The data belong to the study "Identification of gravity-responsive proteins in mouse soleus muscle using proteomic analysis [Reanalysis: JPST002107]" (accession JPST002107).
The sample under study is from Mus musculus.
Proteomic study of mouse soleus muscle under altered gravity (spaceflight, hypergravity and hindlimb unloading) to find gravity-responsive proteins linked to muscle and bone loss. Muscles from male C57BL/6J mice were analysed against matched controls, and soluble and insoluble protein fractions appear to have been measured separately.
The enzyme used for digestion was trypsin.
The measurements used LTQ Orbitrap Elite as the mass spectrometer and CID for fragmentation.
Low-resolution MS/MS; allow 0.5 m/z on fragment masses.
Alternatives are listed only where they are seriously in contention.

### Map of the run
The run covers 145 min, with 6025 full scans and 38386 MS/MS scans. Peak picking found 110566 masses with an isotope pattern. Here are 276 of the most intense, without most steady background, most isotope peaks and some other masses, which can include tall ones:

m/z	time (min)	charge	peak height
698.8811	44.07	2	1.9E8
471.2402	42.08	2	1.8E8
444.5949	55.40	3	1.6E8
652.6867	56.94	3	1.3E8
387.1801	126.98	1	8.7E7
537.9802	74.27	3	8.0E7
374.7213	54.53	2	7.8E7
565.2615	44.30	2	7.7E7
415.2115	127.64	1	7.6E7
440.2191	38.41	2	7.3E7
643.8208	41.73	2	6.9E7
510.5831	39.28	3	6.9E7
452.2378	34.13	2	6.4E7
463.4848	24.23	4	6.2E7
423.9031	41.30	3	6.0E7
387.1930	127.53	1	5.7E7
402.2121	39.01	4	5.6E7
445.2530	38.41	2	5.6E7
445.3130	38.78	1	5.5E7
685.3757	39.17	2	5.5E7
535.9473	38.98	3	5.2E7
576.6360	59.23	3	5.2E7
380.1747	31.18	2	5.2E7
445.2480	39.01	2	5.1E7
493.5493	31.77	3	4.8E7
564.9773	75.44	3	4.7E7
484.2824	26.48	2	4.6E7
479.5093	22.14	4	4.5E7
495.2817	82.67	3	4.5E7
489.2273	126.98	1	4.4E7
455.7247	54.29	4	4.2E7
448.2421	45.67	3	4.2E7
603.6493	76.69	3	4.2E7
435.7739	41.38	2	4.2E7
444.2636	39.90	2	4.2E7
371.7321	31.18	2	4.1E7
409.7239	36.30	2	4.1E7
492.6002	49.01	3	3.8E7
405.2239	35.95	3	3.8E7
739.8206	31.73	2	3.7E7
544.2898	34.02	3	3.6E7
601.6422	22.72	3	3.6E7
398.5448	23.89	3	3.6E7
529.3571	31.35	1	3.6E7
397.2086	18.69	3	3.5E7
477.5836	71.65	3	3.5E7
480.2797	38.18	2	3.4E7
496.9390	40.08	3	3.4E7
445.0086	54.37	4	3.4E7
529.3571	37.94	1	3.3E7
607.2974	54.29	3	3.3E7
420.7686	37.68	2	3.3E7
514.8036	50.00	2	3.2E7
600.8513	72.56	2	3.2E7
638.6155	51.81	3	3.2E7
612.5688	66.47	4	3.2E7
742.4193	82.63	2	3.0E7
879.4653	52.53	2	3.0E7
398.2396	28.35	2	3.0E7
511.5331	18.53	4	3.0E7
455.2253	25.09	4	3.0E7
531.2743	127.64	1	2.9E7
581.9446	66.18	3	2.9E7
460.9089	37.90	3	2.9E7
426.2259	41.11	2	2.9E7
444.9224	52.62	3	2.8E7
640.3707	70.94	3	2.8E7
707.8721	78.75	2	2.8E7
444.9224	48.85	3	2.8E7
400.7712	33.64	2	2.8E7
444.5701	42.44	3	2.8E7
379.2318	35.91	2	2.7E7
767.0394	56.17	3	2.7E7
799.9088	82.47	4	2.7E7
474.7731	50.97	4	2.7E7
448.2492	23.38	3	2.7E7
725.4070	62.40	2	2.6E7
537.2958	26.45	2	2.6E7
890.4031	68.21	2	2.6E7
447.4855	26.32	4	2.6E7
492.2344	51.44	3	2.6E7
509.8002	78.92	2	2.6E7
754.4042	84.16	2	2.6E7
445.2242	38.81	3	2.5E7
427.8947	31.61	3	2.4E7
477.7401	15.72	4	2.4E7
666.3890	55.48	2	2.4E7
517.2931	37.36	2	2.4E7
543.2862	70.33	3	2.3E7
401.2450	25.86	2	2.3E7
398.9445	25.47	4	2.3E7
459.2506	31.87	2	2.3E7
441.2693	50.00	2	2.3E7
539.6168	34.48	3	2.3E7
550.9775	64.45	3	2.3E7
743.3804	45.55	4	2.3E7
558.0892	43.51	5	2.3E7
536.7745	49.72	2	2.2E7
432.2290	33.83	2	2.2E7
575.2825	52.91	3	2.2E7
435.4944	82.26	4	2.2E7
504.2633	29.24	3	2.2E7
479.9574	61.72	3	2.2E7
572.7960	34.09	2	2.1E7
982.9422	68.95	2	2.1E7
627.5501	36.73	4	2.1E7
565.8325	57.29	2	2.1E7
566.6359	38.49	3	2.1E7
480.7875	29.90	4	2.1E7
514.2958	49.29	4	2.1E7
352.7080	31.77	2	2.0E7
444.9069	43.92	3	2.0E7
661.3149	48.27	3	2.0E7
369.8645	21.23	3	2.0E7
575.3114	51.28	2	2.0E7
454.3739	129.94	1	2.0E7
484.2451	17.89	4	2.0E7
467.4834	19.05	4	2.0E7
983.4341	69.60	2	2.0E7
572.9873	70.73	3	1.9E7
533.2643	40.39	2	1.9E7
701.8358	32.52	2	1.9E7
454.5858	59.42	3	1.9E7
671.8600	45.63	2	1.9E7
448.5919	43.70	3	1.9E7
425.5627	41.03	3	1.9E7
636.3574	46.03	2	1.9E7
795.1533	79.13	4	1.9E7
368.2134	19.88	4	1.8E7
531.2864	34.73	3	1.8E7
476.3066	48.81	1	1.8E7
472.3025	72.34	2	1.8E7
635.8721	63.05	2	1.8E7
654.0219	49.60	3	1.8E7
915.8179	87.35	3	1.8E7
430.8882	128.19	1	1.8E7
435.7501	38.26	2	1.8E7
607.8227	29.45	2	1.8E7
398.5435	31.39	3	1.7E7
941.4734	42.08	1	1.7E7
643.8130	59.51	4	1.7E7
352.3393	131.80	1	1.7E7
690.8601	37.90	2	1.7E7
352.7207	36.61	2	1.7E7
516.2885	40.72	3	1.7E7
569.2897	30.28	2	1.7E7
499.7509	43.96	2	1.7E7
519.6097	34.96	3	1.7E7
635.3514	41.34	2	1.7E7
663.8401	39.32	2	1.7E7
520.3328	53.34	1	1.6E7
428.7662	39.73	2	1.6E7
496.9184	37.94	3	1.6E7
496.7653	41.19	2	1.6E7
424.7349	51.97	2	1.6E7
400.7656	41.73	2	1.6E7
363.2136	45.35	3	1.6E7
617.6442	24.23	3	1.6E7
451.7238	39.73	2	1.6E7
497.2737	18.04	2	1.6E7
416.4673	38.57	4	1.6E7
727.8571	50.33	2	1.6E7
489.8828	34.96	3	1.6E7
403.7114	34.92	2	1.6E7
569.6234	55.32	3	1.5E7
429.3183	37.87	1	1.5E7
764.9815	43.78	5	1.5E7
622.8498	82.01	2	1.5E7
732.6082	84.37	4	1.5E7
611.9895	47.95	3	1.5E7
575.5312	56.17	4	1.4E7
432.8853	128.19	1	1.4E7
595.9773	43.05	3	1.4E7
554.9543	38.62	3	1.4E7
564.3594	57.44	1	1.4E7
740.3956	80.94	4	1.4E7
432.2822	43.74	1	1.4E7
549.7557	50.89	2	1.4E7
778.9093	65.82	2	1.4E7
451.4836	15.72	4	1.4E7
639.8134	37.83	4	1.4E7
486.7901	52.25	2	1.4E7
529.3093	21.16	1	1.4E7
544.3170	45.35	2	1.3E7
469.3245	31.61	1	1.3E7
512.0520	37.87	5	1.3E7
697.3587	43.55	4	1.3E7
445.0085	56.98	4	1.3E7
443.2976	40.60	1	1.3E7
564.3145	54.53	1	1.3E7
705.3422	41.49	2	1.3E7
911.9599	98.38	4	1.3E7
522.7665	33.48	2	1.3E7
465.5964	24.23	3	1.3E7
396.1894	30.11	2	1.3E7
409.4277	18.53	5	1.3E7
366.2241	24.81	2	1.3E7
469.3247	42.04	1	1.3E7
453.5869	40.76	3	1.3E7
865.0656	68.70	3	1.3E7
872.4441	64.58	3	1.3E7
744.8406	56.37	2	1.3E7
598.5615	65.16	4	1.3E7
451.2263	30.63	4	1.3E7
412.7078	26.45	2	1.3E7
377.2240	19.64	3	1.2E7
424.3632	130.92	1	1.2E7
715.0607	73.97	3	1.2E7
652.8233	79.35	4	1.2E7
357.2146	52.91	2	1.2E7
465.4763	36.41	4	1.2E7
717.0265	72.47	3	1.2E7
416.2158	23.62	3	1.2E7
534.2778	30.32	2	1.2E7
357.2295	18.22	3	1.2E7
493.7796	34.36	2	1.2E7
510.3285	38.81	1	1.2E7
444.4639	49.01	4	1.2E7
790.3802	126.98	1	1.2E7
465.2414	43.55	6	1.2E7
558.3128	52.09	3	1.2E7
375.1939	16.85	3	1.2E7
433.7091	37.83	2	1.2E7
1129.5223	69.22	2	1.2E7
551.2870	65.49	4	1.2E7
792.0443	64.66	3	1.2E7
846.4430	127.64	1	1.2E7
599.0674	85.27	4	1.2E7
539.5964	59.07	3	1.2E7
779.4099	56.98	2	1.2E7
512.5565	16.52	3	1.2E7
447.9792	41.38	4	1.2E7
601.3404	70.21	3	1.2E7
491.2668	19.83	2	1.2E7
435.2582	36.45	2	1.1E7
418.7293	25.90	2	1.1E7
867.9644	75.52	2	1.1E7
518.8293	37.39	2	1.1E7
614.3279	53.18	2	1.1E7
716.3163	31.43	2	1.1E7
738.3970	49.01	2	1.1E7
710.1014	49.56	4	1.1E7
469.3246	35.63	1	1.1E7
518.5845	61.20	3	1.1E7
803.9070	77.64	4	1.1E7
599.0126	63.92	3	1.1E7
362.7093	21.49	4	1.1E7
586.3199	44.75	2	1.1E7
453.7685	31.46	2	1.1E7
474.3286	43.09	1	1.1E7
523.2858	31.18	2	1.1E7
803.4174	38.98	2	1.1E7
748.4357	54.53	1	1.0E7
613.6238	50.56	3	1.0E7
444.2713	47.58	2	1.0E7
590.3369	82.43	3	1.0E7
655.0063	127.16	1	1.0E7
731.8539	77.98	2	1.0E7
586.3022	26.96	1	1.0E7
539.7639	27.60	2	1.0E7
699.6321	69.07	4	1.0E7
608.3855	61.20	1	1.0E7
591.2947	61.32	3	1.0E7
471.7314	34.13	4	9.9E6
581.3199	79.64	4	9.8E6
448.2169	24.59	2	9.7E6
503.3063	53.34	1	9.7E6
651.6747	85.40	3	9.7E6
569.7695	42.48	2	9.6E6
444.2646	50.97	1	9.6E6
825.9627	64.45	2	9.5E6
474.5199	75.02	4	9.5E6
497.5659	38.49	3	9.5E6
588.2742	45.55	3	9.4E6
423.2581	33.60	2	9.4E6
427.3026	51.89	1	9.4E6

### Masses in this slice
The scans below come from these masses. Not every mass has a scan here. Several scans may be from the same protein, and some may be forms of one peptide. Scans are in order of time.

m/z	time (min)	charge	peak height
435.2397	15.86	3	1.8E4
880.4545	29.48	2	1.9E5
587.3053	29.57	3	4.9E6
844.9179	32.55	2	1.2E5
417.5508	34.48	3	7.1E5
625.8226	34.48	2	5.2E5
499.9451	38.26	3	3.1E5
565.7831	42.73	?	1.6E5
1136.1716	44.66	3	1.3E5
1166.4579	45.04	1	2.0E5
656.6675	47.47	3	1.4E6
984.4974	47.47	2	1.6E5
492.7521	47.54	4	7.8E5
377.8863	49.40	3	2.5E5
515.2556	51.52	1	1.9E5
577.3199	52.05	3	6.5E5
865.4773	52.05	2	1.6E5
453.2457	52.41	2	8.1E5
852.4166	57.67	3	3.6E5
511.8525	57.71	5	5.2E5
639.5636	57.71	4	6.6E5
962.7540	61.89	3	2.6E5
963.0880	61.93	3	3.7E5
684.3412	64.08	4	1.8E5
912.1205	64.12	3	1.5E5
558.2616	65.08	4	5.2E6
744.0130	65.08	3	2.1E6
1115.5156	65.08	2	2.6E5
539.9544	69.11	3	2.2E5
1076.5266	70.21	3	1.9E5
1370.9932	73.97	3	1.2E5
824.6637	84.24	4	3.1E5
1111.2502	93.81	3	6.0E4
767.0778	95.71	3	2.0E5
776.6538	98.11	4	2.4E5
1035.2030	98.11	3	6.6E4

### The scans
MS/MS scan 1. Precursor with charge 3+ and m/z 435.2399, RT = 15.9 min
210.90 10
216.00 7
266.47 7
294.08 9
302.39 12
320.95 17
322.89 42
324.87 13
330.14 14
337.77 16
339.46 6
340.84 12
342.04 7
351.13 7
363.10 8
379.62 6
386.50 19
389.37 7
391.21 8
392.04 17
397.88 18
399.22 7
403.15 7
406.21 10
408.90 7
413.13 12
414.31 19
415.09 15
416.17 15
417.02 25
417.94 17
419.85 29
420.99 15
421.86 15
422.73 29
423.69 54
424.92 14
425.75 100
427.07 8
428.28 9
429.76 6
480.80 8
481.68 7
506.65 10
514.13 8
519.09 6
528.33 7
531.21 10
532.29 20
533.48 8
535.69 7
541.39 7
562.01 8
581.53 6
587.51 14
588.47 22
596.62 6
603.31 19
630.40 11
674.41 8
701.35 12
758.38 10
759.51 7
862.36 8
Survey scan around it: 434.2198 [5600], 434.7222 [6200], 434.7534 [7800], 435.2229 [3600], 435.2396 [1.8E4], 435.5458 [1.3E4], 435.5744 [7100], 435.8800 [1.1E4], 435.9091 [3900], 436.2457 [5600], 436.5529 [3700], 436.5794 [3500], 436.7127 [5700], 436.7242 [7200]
Ions assigned: y(4) (403.15), y(5) +Q[Deamidated] (532.29), y(6) +A (603.31), y(6) 2+ (302.39), y(7) +A (674.41), y(7) 2+ (337.77), y(9) 2+ +AV (422.73), y(12) 2+ +AME (588.47), b(5) (531.21), b(6) +V (630.40), b(7) +A (701.35), b(7) 2+ (351.13), y(5) iso1 (533.48)
ID: KAMEAVAAQ[Deamidated]GKAK (fairly confident)
Protein: Phosphoglycerate mutase 2 (Pgam2, O70250)

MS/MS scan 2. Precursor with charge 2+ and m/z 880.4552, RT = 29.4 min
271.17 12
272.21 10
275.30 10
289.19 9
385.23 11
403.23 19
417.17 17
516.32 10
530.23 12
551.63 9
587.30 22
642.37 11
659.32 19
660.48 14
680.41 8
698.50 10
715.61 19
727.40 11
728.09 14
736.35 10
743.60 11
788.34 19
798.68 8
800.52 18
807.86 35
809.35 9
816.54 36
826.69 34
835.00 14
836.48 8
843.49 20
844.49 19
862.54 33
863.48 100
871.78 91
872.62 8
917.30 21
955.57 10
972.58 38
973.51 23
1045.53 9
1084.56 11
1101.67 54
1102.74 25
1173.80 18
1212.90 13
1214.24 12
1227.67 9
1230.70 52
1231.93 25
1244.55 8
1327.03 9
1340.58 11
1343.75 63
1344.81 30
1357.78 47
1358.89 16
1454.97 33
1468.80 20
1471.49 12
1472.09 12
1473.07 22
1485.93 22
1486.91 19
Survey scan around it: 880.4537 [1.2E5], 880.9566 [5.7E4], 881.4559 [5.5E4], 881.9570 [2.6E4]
Ions assigned: y(2) +KK (275.30), y(3) +Q (403.23), y(4) +L (516.32), y(5) +A (587.30), y(6) +Q (715.61), y(7) +Q (843.49), y(8) +E (972.58), y(9) +E (1101.67), y(9) 2+ (551.63), y(10) +E (1230.70), y(11) +L (1343.75), y(12) 2+ +Q (736.35), y(13) 2+ +K (800.52), b(2) +C[Carbamidomethyl]K (289.19), b(3) +Q (417.17), b(4) +L (530.23), b(5) +E (659.32), b(6) +E (788.34), b(7) +E (917.30), b(8) +Q (1045.53), b(10) +QA (1244.55), b(11) +L (1357.78), b(12) +Q (1485.93), b(12) 2+ (743.60), y(3)-H2O (385.23), y(6)-NH3 (698.50), y(8)-NH3 (955.57), y(9)-NH3 (1084.56), b(2)-H2O (271.17), b(5)-NH3 (642.37), b(10)-NH3 (1227.67), b(11)-NH3 (1340.58), b(12)-NH3 (1468.80), p-H2O 2+ (871.78), y(8) iso1 (973.51), y(9) iso1 (1102.74), y(11) iso1 (1344.81), b(11) iso1 (1358.89), b(12) iso1 (1486.91)
ID: C[Carbamidomethyl]KQLEEEQQALQKK (confident)
Protein: Tropomyosin beta chain (Tpm2, P58774)

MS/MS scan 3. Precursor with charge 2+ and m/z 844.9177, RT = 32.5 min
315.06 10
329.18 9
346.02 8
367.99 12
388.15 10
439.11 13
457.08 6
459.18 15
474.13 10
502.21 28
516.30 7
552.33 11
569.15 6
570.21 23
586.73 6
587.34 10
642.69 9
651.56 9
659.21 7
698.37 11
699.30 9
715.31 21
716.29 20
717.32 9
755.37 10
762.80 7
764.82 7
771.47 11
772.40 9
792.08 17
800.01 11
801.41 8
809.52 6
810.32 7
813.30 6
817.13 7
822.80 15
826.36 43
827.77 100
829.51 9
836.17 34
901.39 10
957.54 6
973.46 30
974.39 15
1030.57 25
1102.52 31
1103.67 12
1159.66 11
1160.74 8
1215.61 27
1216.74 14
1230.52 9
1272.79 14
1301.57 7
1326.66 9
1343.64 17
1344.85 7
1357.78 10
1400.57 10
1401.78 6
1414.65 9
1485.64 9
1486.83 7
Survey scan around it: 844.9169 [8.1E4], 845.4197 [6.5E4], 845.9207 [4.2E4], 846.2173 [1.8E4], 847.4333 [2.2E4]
Ions assigned: y(3) +LQK (388.15), y(4) +A (459.18), y(6) +QQ (715.31), y(8) +EE (973.46), y(9) +E (1102.52), y(10) +L (1215.61), y(11) +Q (1343.64), y(12) 2+ +K[Carbamidomethyl] (764.82), b(2) +C[Carbamidomethyl]K[Carbamidomethyl] (346.02), b(3) +Q (474.13), b(5) +LE (716.29), b(7) +EE (974.39), b(9) +QQ (1230.52), b(10) +A (1301.57), b(11) +L (1414.65), y(7)-H2O (826.36), y(11)-NH3 (1326.66), b(2)-NH3 (329.18), b(3)-NH3 (457.08), b(4)-H2O (569.15), b(4)-NH3 (570.21), y(5) or b(4) (587.34), b(5)-H2O or y(6)-NH3 (698.37), p-H2O 2+ (836.17), b(5) iso1 (717.32), y(9) iso1 (1103.67), y(10) iso1 (1216.74)
ID: C[Carbamidomethyl]K[Carbamidomethyl]QLEEEQQALQK (tentative); else [Carbamidomethyl]-C[Carbamidomethyl]KQLEEEQQALQK (doubtful)
Too few site-determining ions to place the modification firmly.
Protein: Tropomyosin beta chain (Tpm2, P58774), if the peptide is right

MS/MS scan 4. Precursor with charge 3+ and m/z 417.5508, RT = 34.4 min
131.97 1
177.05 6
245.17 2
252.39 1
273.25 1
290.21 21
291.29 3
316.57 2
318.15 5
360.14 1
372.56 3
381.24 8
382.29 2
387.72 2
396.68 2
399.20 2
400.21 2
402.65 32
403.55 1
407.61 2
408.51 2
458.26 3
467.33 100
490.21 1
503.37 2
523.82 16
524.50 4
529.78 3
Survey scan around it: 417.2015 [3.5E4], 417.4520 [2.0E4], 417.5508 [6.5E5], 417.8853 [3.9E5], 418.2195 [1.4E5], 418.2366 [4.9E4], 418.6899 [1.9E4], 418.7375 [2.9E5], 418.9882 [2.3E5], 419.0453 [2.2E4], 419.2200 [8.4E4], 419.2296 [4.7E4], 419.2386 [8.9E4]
Ions assigned: y(3) +VRK (402.65), y(6) 2+ +EET (381.24), y(8) 2+ +GD (467.33), y(9) 2+ +L (523.82), b(2) +[Carbamidomethyl]-FL (318.15), y(8)-H2O 2+ (458.26), a(1) (177.05), a(2) (290.21), y(3) iso1 (403.55)
ID: [Carbamidomethyl]-FLGDEETVRK (fairly confident)
Protein: Phosphoglycerate mutase 2 (Pgam2, O70250) (or a close relative)

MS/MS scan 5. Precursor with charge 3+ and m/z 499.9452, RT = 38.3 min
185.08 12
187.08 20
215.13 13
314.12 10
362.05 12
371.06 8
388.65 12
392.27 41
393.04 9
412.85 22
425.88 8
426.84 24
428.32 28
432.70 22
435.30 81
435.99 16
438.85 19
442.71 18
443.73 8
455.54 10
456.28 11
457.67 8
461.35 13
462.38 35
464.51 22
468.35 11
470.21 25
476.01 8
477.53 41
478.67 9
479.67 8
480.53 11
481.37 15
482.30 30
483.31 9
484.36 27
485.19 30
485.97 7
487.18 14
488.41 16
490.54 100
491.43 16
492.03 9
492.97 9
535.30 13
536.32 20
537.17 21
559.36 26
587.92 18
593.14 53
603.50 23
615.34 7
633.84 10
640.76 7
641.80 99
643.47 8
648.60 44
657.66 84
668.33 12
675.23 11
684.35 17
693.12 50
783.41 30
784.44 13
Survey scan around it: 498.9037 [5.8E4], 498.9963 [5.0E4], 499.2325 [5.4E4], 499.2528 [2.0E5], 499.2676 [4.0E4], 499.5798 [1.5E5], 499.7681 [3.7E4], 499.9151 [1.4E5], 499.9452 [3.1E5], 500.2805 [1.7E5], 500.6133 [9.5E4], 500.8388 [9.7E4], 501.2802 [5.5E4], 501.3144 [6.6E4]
Ions assigned: y(4) (535.30), y(8) 2+ (536.32), y(9) 2+ +L (593.14), y(10) 2+ +E (657.66), y(11) 2+ +A (693.12), y(11) 3+ (462.38), b(2) +LA (185.08), b(3) +E (314.12), b(7) 2+ (425.88), b(8) 2+ +I (482.30), y(5) or y(10)-H2O 2+ (648.60)
ID: LAELK[Carbamidomethyl]THIC[Carbamidomethyl]VTR (leaning)
Protein: Long-chain specific acyl-CoA dehydrogenase, mitochondrial (Acadl, P51174), if the peptide is right

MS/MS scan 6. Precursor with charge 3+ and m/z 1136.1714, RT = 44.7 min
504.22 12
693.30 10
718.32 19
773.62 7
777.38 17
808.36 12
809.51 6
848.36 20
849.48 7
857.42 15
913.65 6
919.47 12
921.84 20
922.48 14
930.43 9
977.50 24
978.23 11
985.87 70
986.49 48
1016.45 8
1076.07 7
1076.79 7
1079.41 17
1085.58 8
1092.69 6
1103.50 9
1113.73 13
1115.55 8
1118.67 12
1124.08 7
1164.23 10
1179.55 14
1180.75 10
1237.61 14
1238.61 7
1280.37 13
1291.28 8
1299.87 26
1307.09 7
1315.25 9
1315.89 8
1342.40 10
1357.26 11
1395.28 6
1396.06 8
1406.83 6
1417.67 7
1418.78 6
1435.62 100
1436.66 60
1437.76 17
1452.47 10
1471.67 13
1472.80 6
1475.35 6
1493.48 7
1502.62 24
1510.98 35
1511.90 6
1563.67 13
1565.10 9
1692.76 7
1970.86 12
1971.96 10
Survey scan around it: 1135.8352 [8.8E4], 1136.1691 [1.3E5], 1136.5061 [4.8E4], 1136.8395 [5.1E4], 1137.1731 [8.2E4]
Ions assigned: y(5) (504.22), y(7) +C[Carbamidomethyl]I (777.38), y(8) +A (848.36), y(9) +A (919.47), y(10) +C[Carbamidomethyl] (1079.41), y(12) +GT (1237.61), y(14) +PT (1435.62), y(15) +Q (1563.67), y(16) +E (1692.76), y(23) 2+ (1299.87), y(24) 2+ +D (1357.26), y(25) 2+ +V (1406.83), y(26) 2+ +H (1475.35), y(27) 2+ +A (1510.98), b(7) (693.30), b(8) +D (808.36), b(10) +AH (1016.45), b(11) +Y (1179.55), b(13) +YE (1471.67), b(15) 2+ +QN (857.42), b(16) 2+ +E (921.84), b(17) +Q (1970.86), b(17) 2+ (985.87), b(20) 2+ +PTG (1113.73), b(21) 2+ +T (1164.23), b(24) 2+ +C[Carbamidomethyl]AA (1315.25), b(25) 2+ +C[Carbamidomethyl] (1395.28), b(25) 3+ (930.43), b(27) 2+ +IT (1502.62), y(14)-H2O (1417.67), b(19)-H2O 2+ (1076.07), b(8) iso1 (809.51), y(8) iso1 (849.48), y(12) iso1 (1238.61), y(14)-H2O iso1 (1418.78), y(14) iso1 (1436.66), b(13) iso1 (1472.80), b(17) iso1 (1971.96)
ID: KAADAHVDAHYYEQNEQPTGTC[Carbamidomethyl]AAC[Carbamidomethyl]ITGGNR selected as M+1 (fairly confident)
Protein: Adenosine kinase (Adk, P55264)

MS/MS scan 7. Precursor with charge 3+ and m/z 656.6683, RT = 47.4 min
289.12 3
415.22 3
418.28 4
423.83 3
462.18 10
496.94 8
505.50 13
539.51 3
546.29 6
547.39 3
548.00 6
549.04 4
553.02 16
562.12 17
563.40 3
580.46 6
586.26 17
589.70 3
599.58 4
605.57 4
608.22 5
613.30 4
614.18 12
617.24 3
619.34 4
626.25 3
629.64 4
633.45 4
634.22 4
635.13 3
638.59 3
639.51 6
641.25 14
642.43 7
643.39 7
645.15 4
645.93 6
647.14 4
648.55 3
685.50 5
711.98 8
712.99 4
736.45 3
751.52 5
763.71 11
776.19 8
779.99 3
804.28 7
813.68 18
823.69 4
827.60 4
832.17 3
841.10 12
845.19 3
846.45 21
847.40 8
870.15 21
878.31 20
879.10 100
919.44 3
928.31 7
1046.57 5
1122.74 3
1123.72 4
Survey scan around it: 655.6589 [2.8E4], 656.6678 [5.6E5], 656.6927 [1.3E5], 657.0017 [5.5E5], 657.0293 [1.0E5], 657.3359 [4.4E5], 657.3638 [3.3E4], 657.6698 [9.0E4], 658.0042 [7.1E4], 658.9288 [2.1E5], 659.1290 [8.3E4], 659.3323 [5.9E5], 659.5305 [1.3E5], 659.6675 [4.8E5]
Ions assigned: y(2) +NR (289.12), y(3) +E (418.28), y(4) +Q (546.29), y(6) +WN (846.45), y(8) +SL (1046.57), y(11) 2+ +HGE (685.50), y(12) 2+ +R (763.71), y(14) 2+ +MV (878.31), y(14) 3+ (586.26), b(6) (736.45), b(8) 2+ +GE (462.18), b(9) 2+ +S (505.50), b(10) +L (1122.74), b(10) 2+ (562.12), b(12) 2+ +WN (711.98), b(13) 2+ +Q (776.19), b(10)-H2O 2+ (553.02), y(6) iso1 (847.40)
ID: LVMVRHGESLWNQENR (confident)
Protein: Phosphoglycerate mutase 2 (Pgam2, O70250)

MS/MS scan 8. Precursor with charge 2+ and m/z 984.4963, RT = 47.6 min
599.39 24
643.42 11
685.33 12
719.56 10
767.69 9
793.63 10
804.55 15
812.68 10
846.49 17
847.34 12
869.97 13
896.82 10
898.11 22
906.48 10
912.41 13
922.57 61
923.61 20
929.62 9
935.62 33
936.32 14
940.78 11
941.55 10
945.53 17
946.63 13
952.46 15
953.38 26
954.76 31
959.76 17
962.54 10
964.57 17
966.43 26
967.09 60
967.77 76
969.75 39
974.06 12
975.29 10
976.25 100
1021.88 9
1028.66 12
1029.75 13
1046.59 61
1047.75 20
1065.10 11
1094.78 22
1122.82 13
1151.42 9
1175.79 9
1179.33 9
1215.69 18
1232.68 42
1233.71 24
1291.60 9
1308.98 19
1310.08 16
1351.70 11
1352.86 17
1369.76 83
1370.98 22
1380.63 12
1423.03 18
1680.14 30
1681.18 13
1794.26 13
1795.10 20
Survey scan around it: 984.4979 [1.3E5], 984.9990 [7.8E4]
Same neutral mass as scan 7, at another charge and at about the same time. Shared peaks include that scan's b(10), y(6), y(8) and y(11) 2+.
Ions assigned: y(6) (846.49), y(7) +L (959.76), y(8) +S (1046.59), y(9) +E (1175.79), y(10) +G (1232.68), y(11) +H (1369.76), y(11) 2+ (685.33), b(5) (599.39), b(7) +HG (793.63), b(8) +E (922.57), b(10) +SL (1122.82), b(11) +W (1308.98), b(12) +N (1423.03), b(14) +QE (1680.14), y(5)-NH3 (643.42), y(8)-H2O (1028.66), y(10)-NH3 (1215.69), y(11)-H2O (1351.70), b(6)-NH3 (719.56), b(8) iso1 (923.61), y(8) iso1 (1047.75), y(10) iso1 (1233.71), b(11) iso1 (1310.08), b(14) iso1 (1681.18)
ID: LVMVRHGESLWNQENR (confident)
Protein: Phosphoglycerate mutase 2 (Pgam2, O70250)

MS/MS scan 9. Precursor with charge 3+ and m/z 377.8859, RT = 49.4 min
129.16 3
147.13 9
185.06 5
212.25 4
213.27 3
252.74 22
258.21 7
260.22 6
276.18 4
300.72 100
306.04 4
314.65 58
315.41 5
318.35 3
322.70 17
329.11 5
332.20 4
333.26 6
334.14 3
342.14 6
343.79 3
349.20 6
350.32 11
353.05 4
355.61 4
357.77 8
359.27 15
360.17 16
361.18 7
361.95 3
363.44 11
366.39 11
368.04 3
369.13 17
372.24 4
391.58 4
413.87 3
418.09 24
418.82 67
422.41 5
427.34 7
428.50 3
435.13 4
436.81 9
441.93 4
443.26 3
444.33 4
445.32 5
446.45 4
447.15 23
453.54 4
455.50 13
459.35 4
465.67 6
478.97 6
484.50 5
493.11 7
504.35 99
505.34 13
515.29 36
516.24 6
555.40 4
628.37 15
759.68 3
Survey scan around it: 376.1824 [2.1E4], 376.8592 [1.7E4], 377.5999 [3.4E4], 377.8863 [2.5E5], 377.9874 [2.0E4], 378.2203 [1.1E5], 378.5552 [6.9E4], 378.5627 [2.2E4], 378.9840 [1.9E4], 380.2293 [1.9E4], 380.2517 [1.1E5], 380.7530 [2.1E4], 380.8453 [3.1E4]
Ions assigned: y(1) +K (147.13), y(2) +L (260.22), y(4) +ML (504.35), y(4) 2+ (252.74), y(6) 2+ +PI (357.77), b(4) (418.09), b(5) +P (515.29), b(5) 2+ (258.21), b(6) +I (628.37), b(6) 2+ (314.65), b(8) 2+ +ML (436.81), y(1)-H2O (129.16), y(4) iso1 (505.34), b(5) iso1 (516.24)
ID: SKSDPIMLLK (tentative)
Protein: Pyruvate dehydrogenase E1 component subunit alpha, somatic form, mitochondrial (Pdha1, P35486), if the peptide is right

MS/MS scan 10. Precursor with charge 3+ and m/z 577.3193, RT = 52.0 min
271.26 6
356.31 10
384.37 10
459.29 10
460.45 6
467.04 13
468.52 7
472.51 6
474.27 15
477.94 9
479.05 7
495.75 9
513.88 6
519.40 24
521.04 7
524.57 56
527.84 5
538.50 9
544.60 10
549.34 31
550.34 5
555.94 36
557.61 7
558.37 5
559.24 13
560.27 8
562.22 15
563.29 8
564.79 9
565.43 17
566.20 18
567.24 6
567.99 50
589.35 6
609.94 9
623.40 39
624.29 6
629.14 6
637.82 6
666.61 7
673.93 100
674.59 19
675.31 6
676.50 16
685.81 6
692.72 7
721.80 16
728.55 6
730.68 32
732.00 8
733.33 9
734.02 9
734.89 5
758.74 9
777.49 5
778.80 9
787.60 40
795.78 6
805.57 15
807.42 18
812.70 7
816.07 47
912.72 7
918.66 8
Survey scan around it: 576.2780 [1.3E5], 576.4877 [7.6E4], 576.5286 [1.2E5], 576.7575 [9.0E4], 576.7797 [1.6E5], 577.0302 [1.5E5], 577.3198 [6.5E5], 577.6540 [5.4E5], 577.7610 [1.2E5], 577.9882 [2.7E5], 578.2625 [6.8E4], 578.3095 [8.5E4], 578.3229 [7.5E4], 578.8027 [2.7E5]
Ions assigned: y(4) (474.27), y(5) +D (589.35), y(6) +S (676.50), y(7) +E (805.57), y(8) 2+ +K[Carbamidomethyl] (495.75), y(9) 2+ +G (524.57), y(11) 2+ +VV (623.40), y(12) 2+ +T (673.93), y(13) 2+ +L (730.68), y(14) 2+ +N (787.60), y(15) 2+ +G (816.07), y(15) 3+ (544.60), b(4) (384.37), b(10) 2+ (527.84), b(12) 2+ +SD (629.14), a(4) (356.31), b(15) 2+ or y(14)-H2O 2+ (778.80)
ID: VGNLTVVGK[Carbamidomethyl]ESDSVLR (leaning)
Protein: Aspartate aminotransferase, cytoplasmic (Got1, P05201), if the peptide is right

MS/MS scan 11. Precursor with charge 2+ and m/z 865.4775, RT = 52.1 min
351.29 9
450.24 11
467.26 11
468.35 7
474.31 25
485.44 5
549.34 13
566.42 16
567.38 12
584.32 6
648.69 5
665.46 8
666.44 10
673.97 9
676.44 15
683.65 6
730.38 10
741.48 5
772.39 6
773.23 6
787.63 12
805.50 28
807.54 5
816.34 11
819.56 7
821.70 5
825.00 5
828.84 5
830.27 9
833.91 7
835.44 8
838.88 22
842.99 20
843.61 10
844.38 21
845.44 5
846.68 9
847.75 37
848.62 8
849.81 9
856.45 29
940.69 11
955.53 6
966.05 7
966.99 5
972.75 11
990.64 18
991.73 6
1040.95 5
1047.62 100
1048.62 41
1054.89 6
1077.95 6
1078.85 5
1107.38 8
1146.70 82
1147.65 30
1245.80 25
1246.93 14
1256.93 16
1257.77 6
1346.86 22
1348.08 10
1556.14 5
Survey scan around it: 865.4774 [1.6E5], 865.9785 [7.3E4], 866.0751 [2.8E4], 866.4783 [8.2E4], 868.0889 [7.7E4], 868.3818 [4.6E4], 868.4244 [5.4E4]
Ions assigned: y(4) (474.31), y(6) +SD (676.44), y(7) +E (805.50), y(8) +K[Carbamidomethyl] (990.64), y(9) +G (1047.62), y(10) +V (1146.70), y(11) +V (1245.80), y(12) +T (1346.86), y(12) 2+ (673.97), y(14) 2+ +NL (787.63), y(15) 2+ +G (816.34), b(5) (485.44), b(6) +V (584.32), b(7) +V (683.65), b(5)-H2O (467.26), b(6)-H2O (566.42), b(7)-H2O (665.46), b(7)-NH3 (666.44), p-H2O 2+ (856.45), y(8) iso1 (991.73), y(9) iso1 (1048.62), y(10) iso1 (1147.65), y(11) iso1 (1246.93)
ID: VGNLTVVGK[Carbamidomethyl]ESDSVLR (leaning); else VGNLTVVGKE[Carbamidomethyl]SDSVLR (doubtful)
Too few site-determining ions to place the modification firmly.
Protein: Aspartate aminotransferase, cytoplasmic (Got1, P05201)

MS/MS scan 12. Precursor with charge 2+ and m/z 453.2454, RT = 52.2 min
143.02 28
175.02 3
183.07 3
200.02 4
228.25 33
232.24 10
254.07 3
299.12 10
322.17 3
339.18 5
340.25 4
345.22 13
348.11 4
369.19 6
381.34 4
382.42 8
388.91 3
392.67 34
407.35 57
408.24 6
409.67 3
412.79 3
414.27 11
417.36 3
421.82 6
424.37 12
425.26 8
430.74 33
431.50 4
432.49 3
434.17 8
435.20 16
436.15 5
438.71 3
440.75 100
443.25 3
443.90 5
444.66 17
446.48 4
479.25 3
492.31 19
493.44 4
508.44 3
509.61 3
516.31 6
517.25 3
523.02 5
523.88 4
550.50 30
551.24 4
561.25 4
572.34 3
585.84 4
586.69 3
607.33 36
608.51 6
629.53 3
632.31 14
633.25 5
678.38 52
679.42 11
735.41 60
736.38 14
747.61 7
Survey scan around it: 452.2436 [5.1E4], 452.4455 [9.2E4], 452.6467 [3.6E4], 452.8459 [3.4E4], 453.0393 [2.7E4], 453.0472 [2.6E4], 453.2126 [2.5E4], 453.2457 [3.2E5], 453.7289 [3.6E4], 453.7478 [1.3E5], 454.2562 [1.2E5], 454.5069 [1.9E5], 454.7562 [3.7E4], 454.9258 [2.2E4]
Ions assigned: y(2) +GR (232.24), y(3) +L (345.22), y(4) +F (492.31), y(5) +D (607.33), y(6) +A (678.38), y(7) +G (735.41), b(2) +[Carbamidomethyl]-IG (228.25), b(3) +A (299.12), b(4) +D (414.27), b(5) +F (561.25), a(1) (143.02), y(4) iso1 (493.44), y(5) iso1 (608.51), y(6) iso1 (679.42), y(7) iso1 (736.38)
ID: [Carbamidomethyl]-IGADFLGR (leaning)
Protein: Aspartate aminotransferase, cytoplasmic (Got1, P05201), if the peptide is right

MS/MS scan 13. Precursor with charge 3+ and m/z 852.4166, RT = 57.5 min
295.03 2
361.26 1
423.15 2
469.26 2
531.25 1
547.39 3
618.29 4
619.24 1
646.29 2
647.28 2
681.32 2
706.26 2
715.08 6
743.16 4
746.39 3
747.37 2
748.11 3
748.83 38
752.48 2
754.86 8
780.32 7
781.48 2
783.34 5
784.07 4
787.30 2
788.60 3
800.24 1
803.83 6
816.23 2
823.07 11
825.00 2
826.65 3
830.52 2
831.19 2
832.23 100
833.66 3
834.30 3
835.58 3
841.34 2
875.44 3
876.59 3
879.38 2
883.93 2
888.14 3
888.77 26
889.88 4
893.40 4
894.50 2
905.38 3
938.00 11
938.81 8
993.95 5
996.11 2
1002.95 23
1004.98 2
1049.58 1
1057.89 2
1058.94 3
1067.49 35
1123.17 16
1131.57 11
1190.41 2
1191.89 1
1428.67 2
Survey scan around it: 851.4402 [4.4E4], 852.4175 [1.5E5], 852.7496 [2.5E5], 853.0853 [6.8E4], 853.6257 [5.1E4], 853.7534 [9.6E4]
Ions assigned: y(5) (547.39), y(6) +A (618.29), y(7) +K (746.39), y(12) (1428.67), y(12) 2+ (715.08), y(13) 2+ +H (783.34), y(14) 2+ +P (832.23), y(15) 2+ +I (888.77), y(16) 2+ +V (938.00), y(17) 2+ +E (1002.95), y(18) 2+ +E (1067.49), b(5) (681.32), b(6) +V (780.32), b(7) +I (893.40), b(12) 2+ (748.11), b(14) 2+ +WE (905.38), b(16) 2+ +KA (1004.98), y(14)-H2O 2+ (823.07), y(19)-H2O 3+ or y(19)-NH3 3+ (748.83), y(6) iso1 (619.24), b(6) iso1 (781.48), b(7) iso1 (894.50)
ID: FFQEEVIPHHTEWEKAGEVSR (confident)
Protein: Long-chain specific acyl-CoA dehydrogenase, mitochondrial (Acadl, P51174)

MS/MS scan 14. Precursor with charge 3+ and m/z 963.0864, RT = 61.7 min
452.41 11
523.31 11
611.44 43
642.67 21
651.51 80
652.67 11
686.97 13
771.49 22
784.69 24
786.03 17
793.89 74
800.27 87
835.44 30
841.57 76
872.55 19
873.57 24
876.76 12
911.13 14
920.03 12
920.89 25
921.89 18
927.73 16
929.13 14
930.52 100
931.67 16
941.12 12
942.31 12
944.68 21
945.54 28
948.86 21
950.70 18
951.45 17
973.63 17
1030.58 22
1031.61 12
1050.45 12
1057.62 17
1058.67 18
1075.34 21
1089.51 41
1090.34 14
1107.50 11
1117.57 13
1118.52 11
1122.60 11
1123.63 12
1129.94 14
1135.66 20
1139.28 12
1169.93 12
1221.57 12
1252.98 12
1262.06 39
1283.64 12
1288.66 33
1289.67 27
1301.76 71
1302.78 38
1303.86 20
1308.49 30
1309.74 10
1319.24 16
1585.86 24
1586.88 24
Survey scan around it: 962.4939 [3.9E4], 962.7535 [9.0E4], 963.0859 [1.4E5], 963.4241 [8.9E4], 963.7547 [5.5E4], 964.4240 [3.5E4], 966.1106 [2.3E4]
Ions assigned: no assignments
ID: unassigned

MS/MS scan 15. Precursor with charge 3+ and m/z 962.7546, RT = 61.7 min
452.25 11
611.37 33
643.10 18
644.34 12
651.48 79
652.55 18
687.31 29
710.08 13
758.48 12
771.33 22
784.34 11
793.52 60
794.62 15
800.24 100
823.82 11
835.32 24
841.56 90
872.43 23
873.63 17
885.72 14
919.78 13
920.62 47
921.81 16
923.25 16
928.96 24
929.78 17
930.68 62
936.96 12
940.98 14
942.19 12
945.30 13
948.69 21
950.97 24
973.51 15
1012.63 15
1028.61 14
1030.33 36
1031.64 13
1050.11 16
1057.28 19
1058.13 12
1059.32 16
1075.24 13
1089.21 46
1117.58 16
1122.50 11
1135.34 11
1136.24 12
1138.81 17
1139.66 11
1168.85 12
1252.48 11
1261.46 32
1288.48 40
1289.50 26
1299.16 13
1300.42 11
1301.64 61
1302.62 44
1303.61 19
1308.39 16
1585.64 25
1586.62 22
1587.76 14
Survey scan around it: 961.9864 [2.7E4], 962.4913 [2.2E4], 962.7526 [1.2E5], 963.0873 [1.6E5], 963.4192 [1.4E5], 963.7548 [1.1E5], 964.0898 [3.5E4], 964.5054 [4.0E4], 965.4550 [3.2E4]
Ions assigned: y(5) (611.37), y(6) +C[Carbamidomethyl] (771.33), y(7) +T (872.43), y(8) +T (973.51), y(9) +G (1030.33), y(10) +S (1117.58), y(12) +PS (1301.64), y(12) 2+ (651.48), y(13) 2+ +A (687.31), y(15) 2+ +PE (800.24), y(20) 2+ (1089.21), y(23) 2+ +PSC[Carbamidomethyl] (1261.46), b(11) (1288.48), b(14) +PEA (1585.64), b(14) 2+ (793.52), b(17) 2+ +PSS (928.96), b(24) 2+ (1308.39), y(19)-H2O 2+ (1031.64), b(14)-H2O 2+ (784.34), b(24)-H2O 2+ (1299.16), b(11) iso1 (1289.50), y(12) iso1 (1302.62), b(14) iso1 (1586.62)
ID: SYDPSC[Carbamidomethyl]PGHWTPEAPSSGTTC[Carbamidomethyl]PELPR (confident)
Protein: Nucleolar protein 3 (Nol3, Q9D1X0)

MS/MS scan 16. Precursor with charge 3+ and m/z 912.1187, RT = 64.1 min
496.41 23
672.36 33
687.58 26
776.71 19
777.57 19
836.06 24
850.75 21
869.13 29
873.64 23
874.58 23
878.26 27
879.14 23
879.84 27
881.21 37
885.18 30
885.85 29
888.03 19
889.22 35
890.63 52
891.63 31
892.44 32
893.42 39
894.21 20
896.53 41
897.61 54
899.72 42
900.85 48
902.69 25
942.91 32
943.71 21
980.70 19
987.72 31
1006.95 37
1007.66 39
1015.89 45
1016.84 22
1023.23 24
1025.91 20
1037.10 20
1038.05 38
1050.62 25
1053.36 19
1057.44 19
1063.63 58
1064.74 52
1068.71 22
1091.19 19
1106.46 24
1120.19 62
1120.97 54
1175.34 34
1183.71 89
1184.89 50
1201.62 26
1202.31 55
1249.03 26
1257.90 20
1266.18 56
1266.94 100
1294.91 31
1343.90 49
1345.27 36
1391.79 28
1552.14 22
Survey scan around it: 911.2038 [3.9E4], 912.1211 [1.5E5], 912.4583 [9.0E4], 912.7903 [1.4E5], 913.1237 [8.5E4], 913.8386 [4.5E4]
Ions assigned: y(4) (496.41), y(8) (987.72), y(10) +PV (1183.71), y(11) +C[Carbamidomethyl] (1343.90), y(17) 2+ (980.70), y(21) 2+ (1175.34), b(13) (1391.79), b(17) 2+ (942.91), b(18) 2+ +Q (1006.95), b(19) 2+ +I (1063.63), b(20) 2+ +L (1120.19), b(21) 2+ +Y (1201.62), b(22) 2+ +E (1266.18), b(23) 2+ +G (1294.91), b(13)-H2O 2+ (687.58), y(10) iso1 (1184.89)
ID: VREVFGSGTAC[Carbamidomethyl]QVC[Carbamidomethyl]PVHQILYEGK (confident)
Protein: Branched-chain-amino-acid aminotransferase, mitochondrial (Bcat2, O35855)

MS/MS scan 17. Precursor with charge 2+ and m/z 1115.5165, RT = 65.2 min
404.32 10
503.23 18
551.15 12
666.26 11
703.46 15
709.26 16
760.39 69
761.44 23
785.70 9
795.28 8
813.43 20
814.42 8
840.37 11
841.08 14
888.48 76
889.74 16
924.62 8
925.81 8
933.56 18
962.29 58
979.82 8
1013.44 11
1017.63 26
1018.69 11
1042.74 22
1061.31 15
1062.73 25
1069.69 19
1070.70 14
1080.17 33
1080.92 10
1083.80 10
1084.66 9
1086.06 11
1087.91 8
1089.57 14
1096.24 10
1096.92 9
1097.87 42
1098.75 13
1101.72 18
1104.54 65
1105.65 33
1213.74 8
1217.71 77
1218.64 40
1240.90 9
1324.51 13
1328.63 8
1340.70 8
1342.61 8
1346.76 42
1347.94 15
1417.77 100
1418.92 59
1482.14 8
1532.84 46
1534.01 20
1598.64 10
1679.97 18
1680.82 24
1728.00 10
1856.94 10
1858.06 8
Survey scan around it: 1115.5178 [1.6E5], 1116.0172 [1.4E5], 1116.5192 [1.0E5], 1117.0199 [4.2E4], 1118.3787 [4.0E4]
Ions assigned: y(4) (503.23), y(6) +AE (703.46), y(7) +G (760.39), y(8) +K (888.48), y(9) +E (1017.63), y(10) +S (1104.54), y(11) +L (1217.71), y(12) +E (1346.76), y(13) +A (1417.77), y(14) +D (1532.84), y(15) +F (1679.97), y(16) 2+ +W (933.56), y(17) 2+ +G (962.29), b(4) (551.15), b(6) +FD (813.43), b(8) +AE (1013.44), b(10) +LS (1213.74), b(11) +E (1342.61), b(14) +KGA (1598.64), b(15) +E (1728.00), b(16) +E (1856.94), y(16)-H2O 2+ (924.62), b(6)-H2O (795.28), b(11)-H2O (1324.51), y(7) iso1 (761.44), b(6) iso1 (814.42), y(9) iso1 (1018.69), y(10) iso1 (1105.65), y(11) iso1 (1218.64), y(12) iso1 (1347.94), y(13) iso1 (1418.92), y(14) iso1 (1534.01), b(16) iso1 (1858.06)
ID: FC[Carbamidomethyl]GWFDAELSEKGAEEAKR (confident)
Protein: Phosphoglycerate mutase 2 (Pgam2, O70250)

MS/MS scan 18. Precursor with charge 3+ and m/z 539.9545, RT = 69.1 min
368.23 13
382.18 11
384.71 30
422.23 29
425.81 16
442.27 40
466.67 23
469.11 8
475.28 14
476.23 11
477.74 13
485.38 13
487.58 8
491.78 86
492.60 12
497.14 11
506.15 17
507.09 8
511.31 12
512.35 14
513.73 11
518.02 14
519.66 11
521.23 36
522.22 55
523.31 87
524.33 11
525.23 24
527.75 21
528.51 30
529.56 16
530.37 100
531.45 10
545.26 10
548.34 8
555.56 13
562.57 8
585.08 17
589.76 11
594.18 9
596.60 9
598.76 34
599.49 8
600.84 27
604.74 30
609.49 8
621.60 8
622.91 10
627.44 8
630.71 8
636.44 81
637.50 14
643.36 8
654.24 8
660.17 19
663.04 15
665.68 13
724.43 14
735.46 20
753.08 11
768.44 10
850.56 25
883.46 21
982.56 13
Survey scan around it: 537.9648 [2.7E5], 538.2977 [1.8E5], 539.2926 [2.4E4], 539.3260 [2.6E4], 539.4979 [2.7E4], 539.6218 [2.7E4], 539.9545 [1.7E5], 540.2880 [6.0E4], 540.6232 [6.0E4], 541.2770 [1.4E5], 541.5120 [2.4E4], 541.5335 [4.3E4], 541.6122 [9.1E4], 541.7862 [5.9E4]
Ions assigned: y(4) (422.23), y(5) +T (523.31), y(6) +I (636.44), y(7) +V (735.46), y(7) 2+ (368.23), y(8) +D (850.56), y(8) 2+ (425.81), y(11) 2+ +DPE (596.60), y(14) 2+ +KGA (724.43), b(7) (768.44), b(7) 2+ (384.71), b(8) +D (883.46), b(8) 2+ (442.27), b(9) +V (982.56), b(9) 2+ (491.78), b(10) 2+ +I (548.34), b(11) 2+ +T (598.76), b(12) 2+ +G (627.44), b(13) 2+ +A (663.04), y(6) iso1 (637.50)
ID: [Carbamidomethyl]-LKGADPEDVITGAFK (tentative); else LK[Carbamidomethyl]GADPEDVITGAFK (doubtful); else LKGADPE[Carbamidomethyl]DVITGAFK (doubtful)
Too few site-determining ions to place the modification firmly.
Protein: Myosin regulatory light chain 11 (Myl11, P97457), if the peptide is right

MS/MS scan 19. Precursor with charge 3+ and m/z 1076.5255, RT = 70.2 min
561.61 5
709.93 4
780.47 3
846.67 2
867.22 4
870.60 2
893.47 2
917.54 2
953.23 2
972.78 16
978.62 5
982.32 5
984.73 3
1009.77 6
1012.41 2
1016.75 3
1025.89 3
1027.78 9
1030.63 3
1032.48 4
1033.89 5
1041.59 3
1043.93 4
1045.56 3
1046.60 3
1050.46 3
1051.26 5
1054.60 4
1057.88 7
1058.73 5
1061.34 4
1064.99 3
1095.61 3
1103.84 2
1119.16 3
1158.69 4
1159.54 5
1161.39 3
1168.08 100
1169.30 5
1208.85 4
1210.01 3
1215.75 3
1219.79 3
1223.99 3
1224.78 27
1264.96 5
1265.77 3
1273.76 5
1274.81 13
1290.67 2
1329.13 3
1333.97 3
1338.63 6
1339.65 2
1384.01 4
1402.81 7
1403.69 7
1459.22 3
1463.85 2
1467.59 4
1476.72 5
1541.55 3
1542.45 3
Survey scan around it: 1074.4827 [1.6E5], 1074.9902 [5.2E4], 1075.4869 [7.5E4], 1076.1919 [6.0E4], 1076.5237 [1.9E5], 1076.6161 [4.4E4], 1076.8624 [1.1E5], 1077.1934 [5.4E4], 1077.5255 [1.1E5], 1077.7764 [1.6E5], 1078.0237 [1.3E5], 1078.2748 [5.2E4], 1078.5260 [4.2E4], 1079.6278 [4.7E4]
Ions assigned: y(4) (561.61), y(10) (1219.79), y(17) 2+ (1051.26), y(19) 2+ +PH (1168.08), y(20) 2+ +I (1224.78), y(24) 2+ (1467.59), y(25) 3+ +F (1027.78), b(6) (780.47), b(10) (1264.96), b(23) 2+ (1384.01), b(8)-H2O (972.78), b(10) iso1 (1265.77)
ID: FFQEEVIPHHTEWEKAGEVSR[Deamidated]EVWEK (doubtful)
Protein: Long-chain specific acyl-CoA dehydrogenase, mitochondrial (Acadl, P51174), if the peptide is right

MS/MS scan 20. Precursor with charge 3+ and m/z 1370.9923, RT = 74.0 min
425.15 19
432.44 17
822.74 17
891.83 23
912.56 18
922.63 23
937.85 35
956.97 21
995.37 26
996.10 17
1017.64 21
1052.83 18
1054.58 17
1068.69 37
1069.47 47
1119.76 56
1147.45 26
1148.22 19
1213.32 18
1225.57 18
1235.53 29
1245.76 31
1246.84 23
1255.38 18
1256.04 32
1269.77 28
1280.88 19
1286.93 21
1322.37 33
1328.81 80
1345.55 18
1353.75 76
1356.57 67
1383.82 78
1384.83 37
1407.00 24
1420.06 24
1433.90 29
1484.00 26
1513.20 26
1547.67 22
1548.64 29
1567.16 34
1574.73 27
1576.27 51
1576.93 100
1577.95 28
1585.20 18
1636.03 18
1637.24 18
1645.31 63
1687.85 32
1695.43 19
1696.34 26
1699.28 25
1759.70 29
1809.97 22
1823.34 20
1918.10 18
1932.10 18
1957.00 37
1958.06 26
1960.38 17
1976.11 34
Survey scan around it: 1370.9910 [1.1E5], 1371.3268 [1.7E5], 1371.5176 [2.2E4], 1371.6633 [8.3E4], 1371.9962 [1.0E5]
Ions assigned: no assignments
ID: unidentified

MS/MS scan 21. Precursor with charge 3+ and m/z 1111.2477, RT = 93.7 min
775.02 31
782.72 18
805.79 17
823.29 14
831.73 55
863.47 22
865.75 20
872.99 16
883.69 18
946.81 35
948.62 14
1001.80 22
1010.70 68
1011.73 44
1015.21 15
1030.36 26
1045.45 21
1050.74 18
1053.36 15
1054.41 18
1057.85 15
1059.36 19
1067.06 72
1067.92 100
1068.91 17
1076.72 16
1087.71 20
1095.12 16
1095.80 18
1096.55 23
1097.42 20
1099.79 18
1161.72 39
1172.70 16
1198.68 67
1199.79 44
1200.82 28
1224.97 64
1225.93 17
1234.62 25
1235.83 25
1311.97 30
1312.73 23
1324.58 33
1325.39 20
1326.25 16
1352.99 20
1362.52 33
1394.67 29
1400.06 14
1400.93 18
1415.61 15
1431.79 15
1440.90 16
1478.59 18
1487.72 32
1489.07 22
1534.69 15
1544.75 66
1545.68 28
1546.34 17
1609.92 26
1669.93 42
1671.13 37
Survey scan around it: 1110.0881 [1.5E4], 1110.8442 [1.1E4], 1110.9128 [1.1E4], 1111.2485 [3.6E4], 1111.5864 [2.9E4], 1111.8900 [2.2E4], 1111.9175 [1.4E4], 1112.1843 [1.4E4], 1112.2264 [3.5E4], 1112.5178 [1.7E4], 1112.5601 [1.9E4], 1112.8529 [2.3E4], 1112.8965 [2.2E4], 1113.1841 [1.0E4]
Ions assigned: y(13) (1440.90), y(22) 2+ (1224.97), y(26) 2+ (1431.79), b(7) (782.72), b(8) +T (883.69), b(15) 2+ (831.73), b(17) 2+ +TE (946.81), b(18) 2+ +Q (1010.70), b(19) 2+ +I (1067.06), b(20) 2+ +G (1095.80), b(27) 2+ (1487.72), b(8)-H2O (865.75), b(18)-H2O 2+ (1001.80), b(27)-H2O 2+ (1478.59)
ID: ARLEALKTPGTWSHITEQIGMFSFTGLN[Deamidated]PK (tentative); else ARLEALKTPGTWSHITEQIGMFSFTGLNPK selected as M+1 (doubtful); else ARLEALKTPGTWSHITEQ[Deamidated]IGMFSFTGLNPK (doubtful)
Protein: Aspartate aminotransferase, cytoplasmic (Got1, P05201)

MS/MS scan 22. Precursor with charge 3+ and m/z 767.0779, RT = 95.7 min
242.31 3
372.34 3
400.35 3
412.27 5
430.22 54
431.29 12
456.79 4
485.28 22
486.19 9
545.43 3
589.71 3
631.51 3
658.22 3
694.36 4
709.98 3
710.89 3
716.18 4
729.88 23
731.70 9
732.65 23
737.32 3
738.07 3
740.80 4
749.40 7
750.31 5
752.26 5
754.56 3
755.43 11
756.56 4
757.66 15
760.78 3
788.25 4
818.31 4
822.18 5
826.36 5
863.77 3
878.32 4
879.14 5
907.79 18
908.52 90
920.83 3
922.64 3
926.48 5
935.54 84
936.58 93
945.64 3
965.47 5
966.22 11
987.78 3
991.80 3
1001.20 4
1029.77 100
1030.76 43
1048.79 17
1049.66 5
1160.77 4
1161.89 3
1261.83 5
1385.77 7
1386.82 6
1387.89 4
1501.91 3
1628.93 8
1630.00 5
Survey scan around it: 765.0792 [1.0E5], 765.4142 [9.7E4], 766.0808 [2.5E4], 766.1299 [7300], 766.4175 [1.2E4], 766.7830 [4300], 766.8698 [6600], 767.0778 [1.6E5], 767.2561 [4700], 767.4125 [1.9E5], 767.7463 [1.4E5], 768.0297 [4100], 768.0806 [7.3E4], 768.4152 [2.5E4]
Ions assigned: y(4) (430.22), y(5) +D (545.43), y(6) +L (658.22), y(7) +V (757.66), y(11) (1160.77), y(12) +T (1261.83), y(12) 2+ (631.51), y(14) 2+ +VI (737.32), y(17) 2+ +PED (907.79), y(18) 2+ +D (965.47), y(19) 2+ +A (1001.20), y(20) 2+ +G (1029.77), y(21) 3+ +K (729.88), b(2) +LK (242.31), b(5) +GAD (485.28), b(8) +PED (826.36), b(18) 2+ (935.54), b(20) 2+ +PE (1048.79), y(4)-H2O (412.27), b(7)-NH3 (694.36), y(4) iso1 (431.29), b(5) iso1 (486.19), y(11) iso1 (1161.89)
ID: LKGADPEDVITGAFKVLDPEGK (confident)
Protein: Myosin regulatory light chain 11 (Myl11, P97457)

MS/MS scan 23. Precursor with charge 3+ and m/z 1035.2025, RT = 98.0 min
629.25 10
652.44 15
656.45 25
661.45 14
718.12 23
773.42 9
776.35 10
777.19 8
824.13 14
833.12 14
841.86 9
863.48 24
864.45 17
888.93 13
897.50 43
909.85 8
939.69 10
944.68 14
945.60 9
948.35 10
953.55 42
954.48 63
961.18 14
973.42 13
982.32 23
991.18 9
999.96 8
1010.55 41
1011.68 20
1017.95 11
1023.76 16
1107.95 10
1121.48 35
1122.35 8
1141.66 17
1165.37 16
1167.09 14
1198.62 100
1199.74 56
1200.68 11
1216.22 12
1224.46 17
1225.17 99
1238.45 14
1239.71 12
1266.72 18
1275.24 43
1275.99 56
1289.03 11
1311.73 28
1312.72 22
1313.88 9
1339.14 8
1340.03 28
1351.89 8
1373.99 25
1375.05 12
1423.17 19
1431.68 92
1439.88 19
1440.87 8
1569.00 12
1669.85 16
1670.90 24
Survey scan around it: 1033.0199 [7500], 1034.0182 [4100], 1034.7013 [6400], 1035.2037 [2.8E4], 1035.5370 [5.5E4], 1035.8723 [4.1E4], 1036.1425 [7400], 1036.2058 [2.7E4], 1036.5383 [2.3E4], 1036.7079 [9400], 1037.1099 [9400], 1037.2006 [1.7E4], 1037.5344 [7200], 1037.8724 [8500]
Ions assigned: y(6) (629.25), y(8) +SF (863.48), y(9) +F (1010.55), y(10) +M (1141.66), y(11) +G (1198.62), y(12) +I (1311.73), y(13) +Q (1439.88), y(15) +TE (1669.85), y(23) 2+ (1275.24), y(24) 2+ +K (1339.14), y(26) 2+ +AL (1431.68), b(6) (656.45), b(12) 2+ (661.45), b(13) 2+ +I (718.12), b(15) 2+ +TE (833.12), b(17) 2+ +QI (953.55), b(18) 2+ +G (982.32), b(20) 2+ +MF (1121.48), b(22) 2+ +SF (1238.45), b(25) 2+ +TGL (1373.99), b(15)-H2O 2+ (824.13), b(17)-H2O 2+ (944.68), b(26) 3+ or y(26) 3+ (954.48), y(8) iso1 (864.45), y(9) iso1 (1011.68), y(11) iso1 (1199.74), y(12) iso1 (1312.72), y(13) iso1 (1440.87)
ID: LEALKTPGTWSHITEQIGMFSFTGLNPK (confident)
Protein: Aspartate aminotransferase, cytoplasmic (Got1, P05201)

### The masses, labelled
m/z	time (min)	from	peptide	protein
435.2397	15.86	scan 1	KAMEAVAAQ[Deamidated]GKAK	Pgam2
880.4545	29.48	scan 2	C[Carbamidomethyl]KQLEEEQQALQKK	Tpm2
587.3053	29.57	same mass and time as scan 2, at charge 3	C[Carbamidomethyl]KQLEEEQQALQKK	Tpm2
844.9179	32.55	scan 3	C[Carbamidomethyl]K[Carbamidomethyl]QLEEEQQALQK (only a guess)	Tpm2, if the peptide is right
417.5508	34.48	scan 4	[Carbamidomethyl]-FLGDEETVRK	Pgam2 (or a close relative)
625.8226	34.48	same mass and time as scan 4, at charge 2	[Carbamidomethyl]-FLGDEETVRK	Pgam2 (or a close relative)
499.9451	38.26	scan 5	LAELK[Carbamidomethyl]THIC[Carbamidomethyl]VTR (uncertain)	Acadl, if the peptide is right
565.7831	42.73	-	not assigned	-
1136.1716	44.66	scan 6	KAADAHVDAHYYEQNEQPTGTC[Carbamidomethyl]AAC[Carbamidomethyl]ITGGNR selected as M+1	Adk
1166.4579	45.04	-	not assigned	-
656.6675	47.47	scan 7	LVMVRHGESLWNQENR	Pgam2
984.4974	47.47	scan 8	LVMVRHGESLWNQENR	Pgam2
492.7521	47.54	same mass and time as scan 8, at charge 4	LVMVRHGESLWNQENR	Pgam2
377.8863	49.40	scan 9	SKSDPIMLLK (only a guess)	Pdha1, if the peptide is right
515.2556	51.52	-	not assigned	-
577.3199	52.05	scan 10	VGNLTVVGK[Carbamidomethyl]ESDSVLR (uncertain)	Got1, if the peptide is right
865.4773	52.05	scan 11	VGNLTVVGK[Carbamidomethyl]ESDSVLR (site uncertain)	Got1
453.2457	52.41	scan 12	[Carbamidomethyl]-IGADFLGR (uncertain)	Got1, if the peptide is right
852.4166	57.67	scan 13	FFQEEVIPHHTEWEKAGEVSR	Acadl
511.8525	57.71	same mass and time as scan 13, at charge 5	FFQEEVIPHHTEWEKAGEVSR	Acadl
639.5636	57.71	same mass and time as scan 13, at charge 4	FFQEEVIPHHTEWEKAGEVSR	Acadl
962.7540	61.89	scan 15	SYDPSC[Carbamidomethyl]PGHWTPEAPSSGTTC[Carbamidomethyl]PELPR	Nol3
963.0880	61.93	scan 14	not assigned	-
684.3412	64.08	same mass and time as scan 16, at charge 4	VREVFGSGTAC[Carbamidomethyl]QVC[Carbamidomethyl]PVHQILYEGK	Bcat2
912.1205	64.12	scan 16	VREVFGSGTAC[Carbamidomethyl]QVC[Carbamidomethyl]PVHQILYEGK	Bcat2
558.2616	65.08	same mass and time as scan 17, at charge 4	FC[Carbamidomethyl]GWFDAELSEKGAEEAKR	Pgam2
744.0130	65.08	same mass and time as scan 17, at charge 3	FC[Carbamidomethyl]GWFDAELSEKGAEEAKR	Pgam2
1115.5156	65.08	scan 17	FC[Carbamidomethyl]GWFDAELSEKGAEEAKR	Pgam2
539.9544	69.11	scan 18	[Carbamidomethyl]-LKGADPEDVITGAFK (only a guess)	Myl11, if the peptide is right
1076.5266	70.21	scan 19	FFQEEVIPHHTEWEKAGEVSR[Deamidated]EVWEK (only a guess)	Acadl, if the peptide is right
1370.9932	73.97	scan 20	not assigned	-
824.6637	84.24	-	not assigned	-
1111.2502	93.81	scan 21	ARLEALKTPGTWSHITEQIGMFSFTGLN[Deamidated]PK (modification uncertain)	Got1
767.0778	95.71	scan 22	LKGADPEDVITGAFKVLDPEGK	Myl11
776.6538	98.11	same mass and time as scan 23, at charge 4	LEALKTPGTWSHITEQIGMFSFTGLNPK	Got1
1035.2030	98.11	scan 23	LEALKTPGTWSHITEQIGMFSFTGLNPK	Got1

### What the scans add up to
- Scans 1, 4, 7, 8 and 17: 4 peptides of Phosphoglycerate mutase 2 (Pgam2, O70250). These scans cover residues 6-40 and 232-253 of its 253 residues. 1 of the peptides could also come from a close relative.
- Scans 11, 21 and 23: 3 peptides of Aspartate aminotransferase, cytoplasmic (Got1, P05201). These scans cover residues 268-283 and 340-369 of its 413 residues. Scans 10 and 12 may belong here too.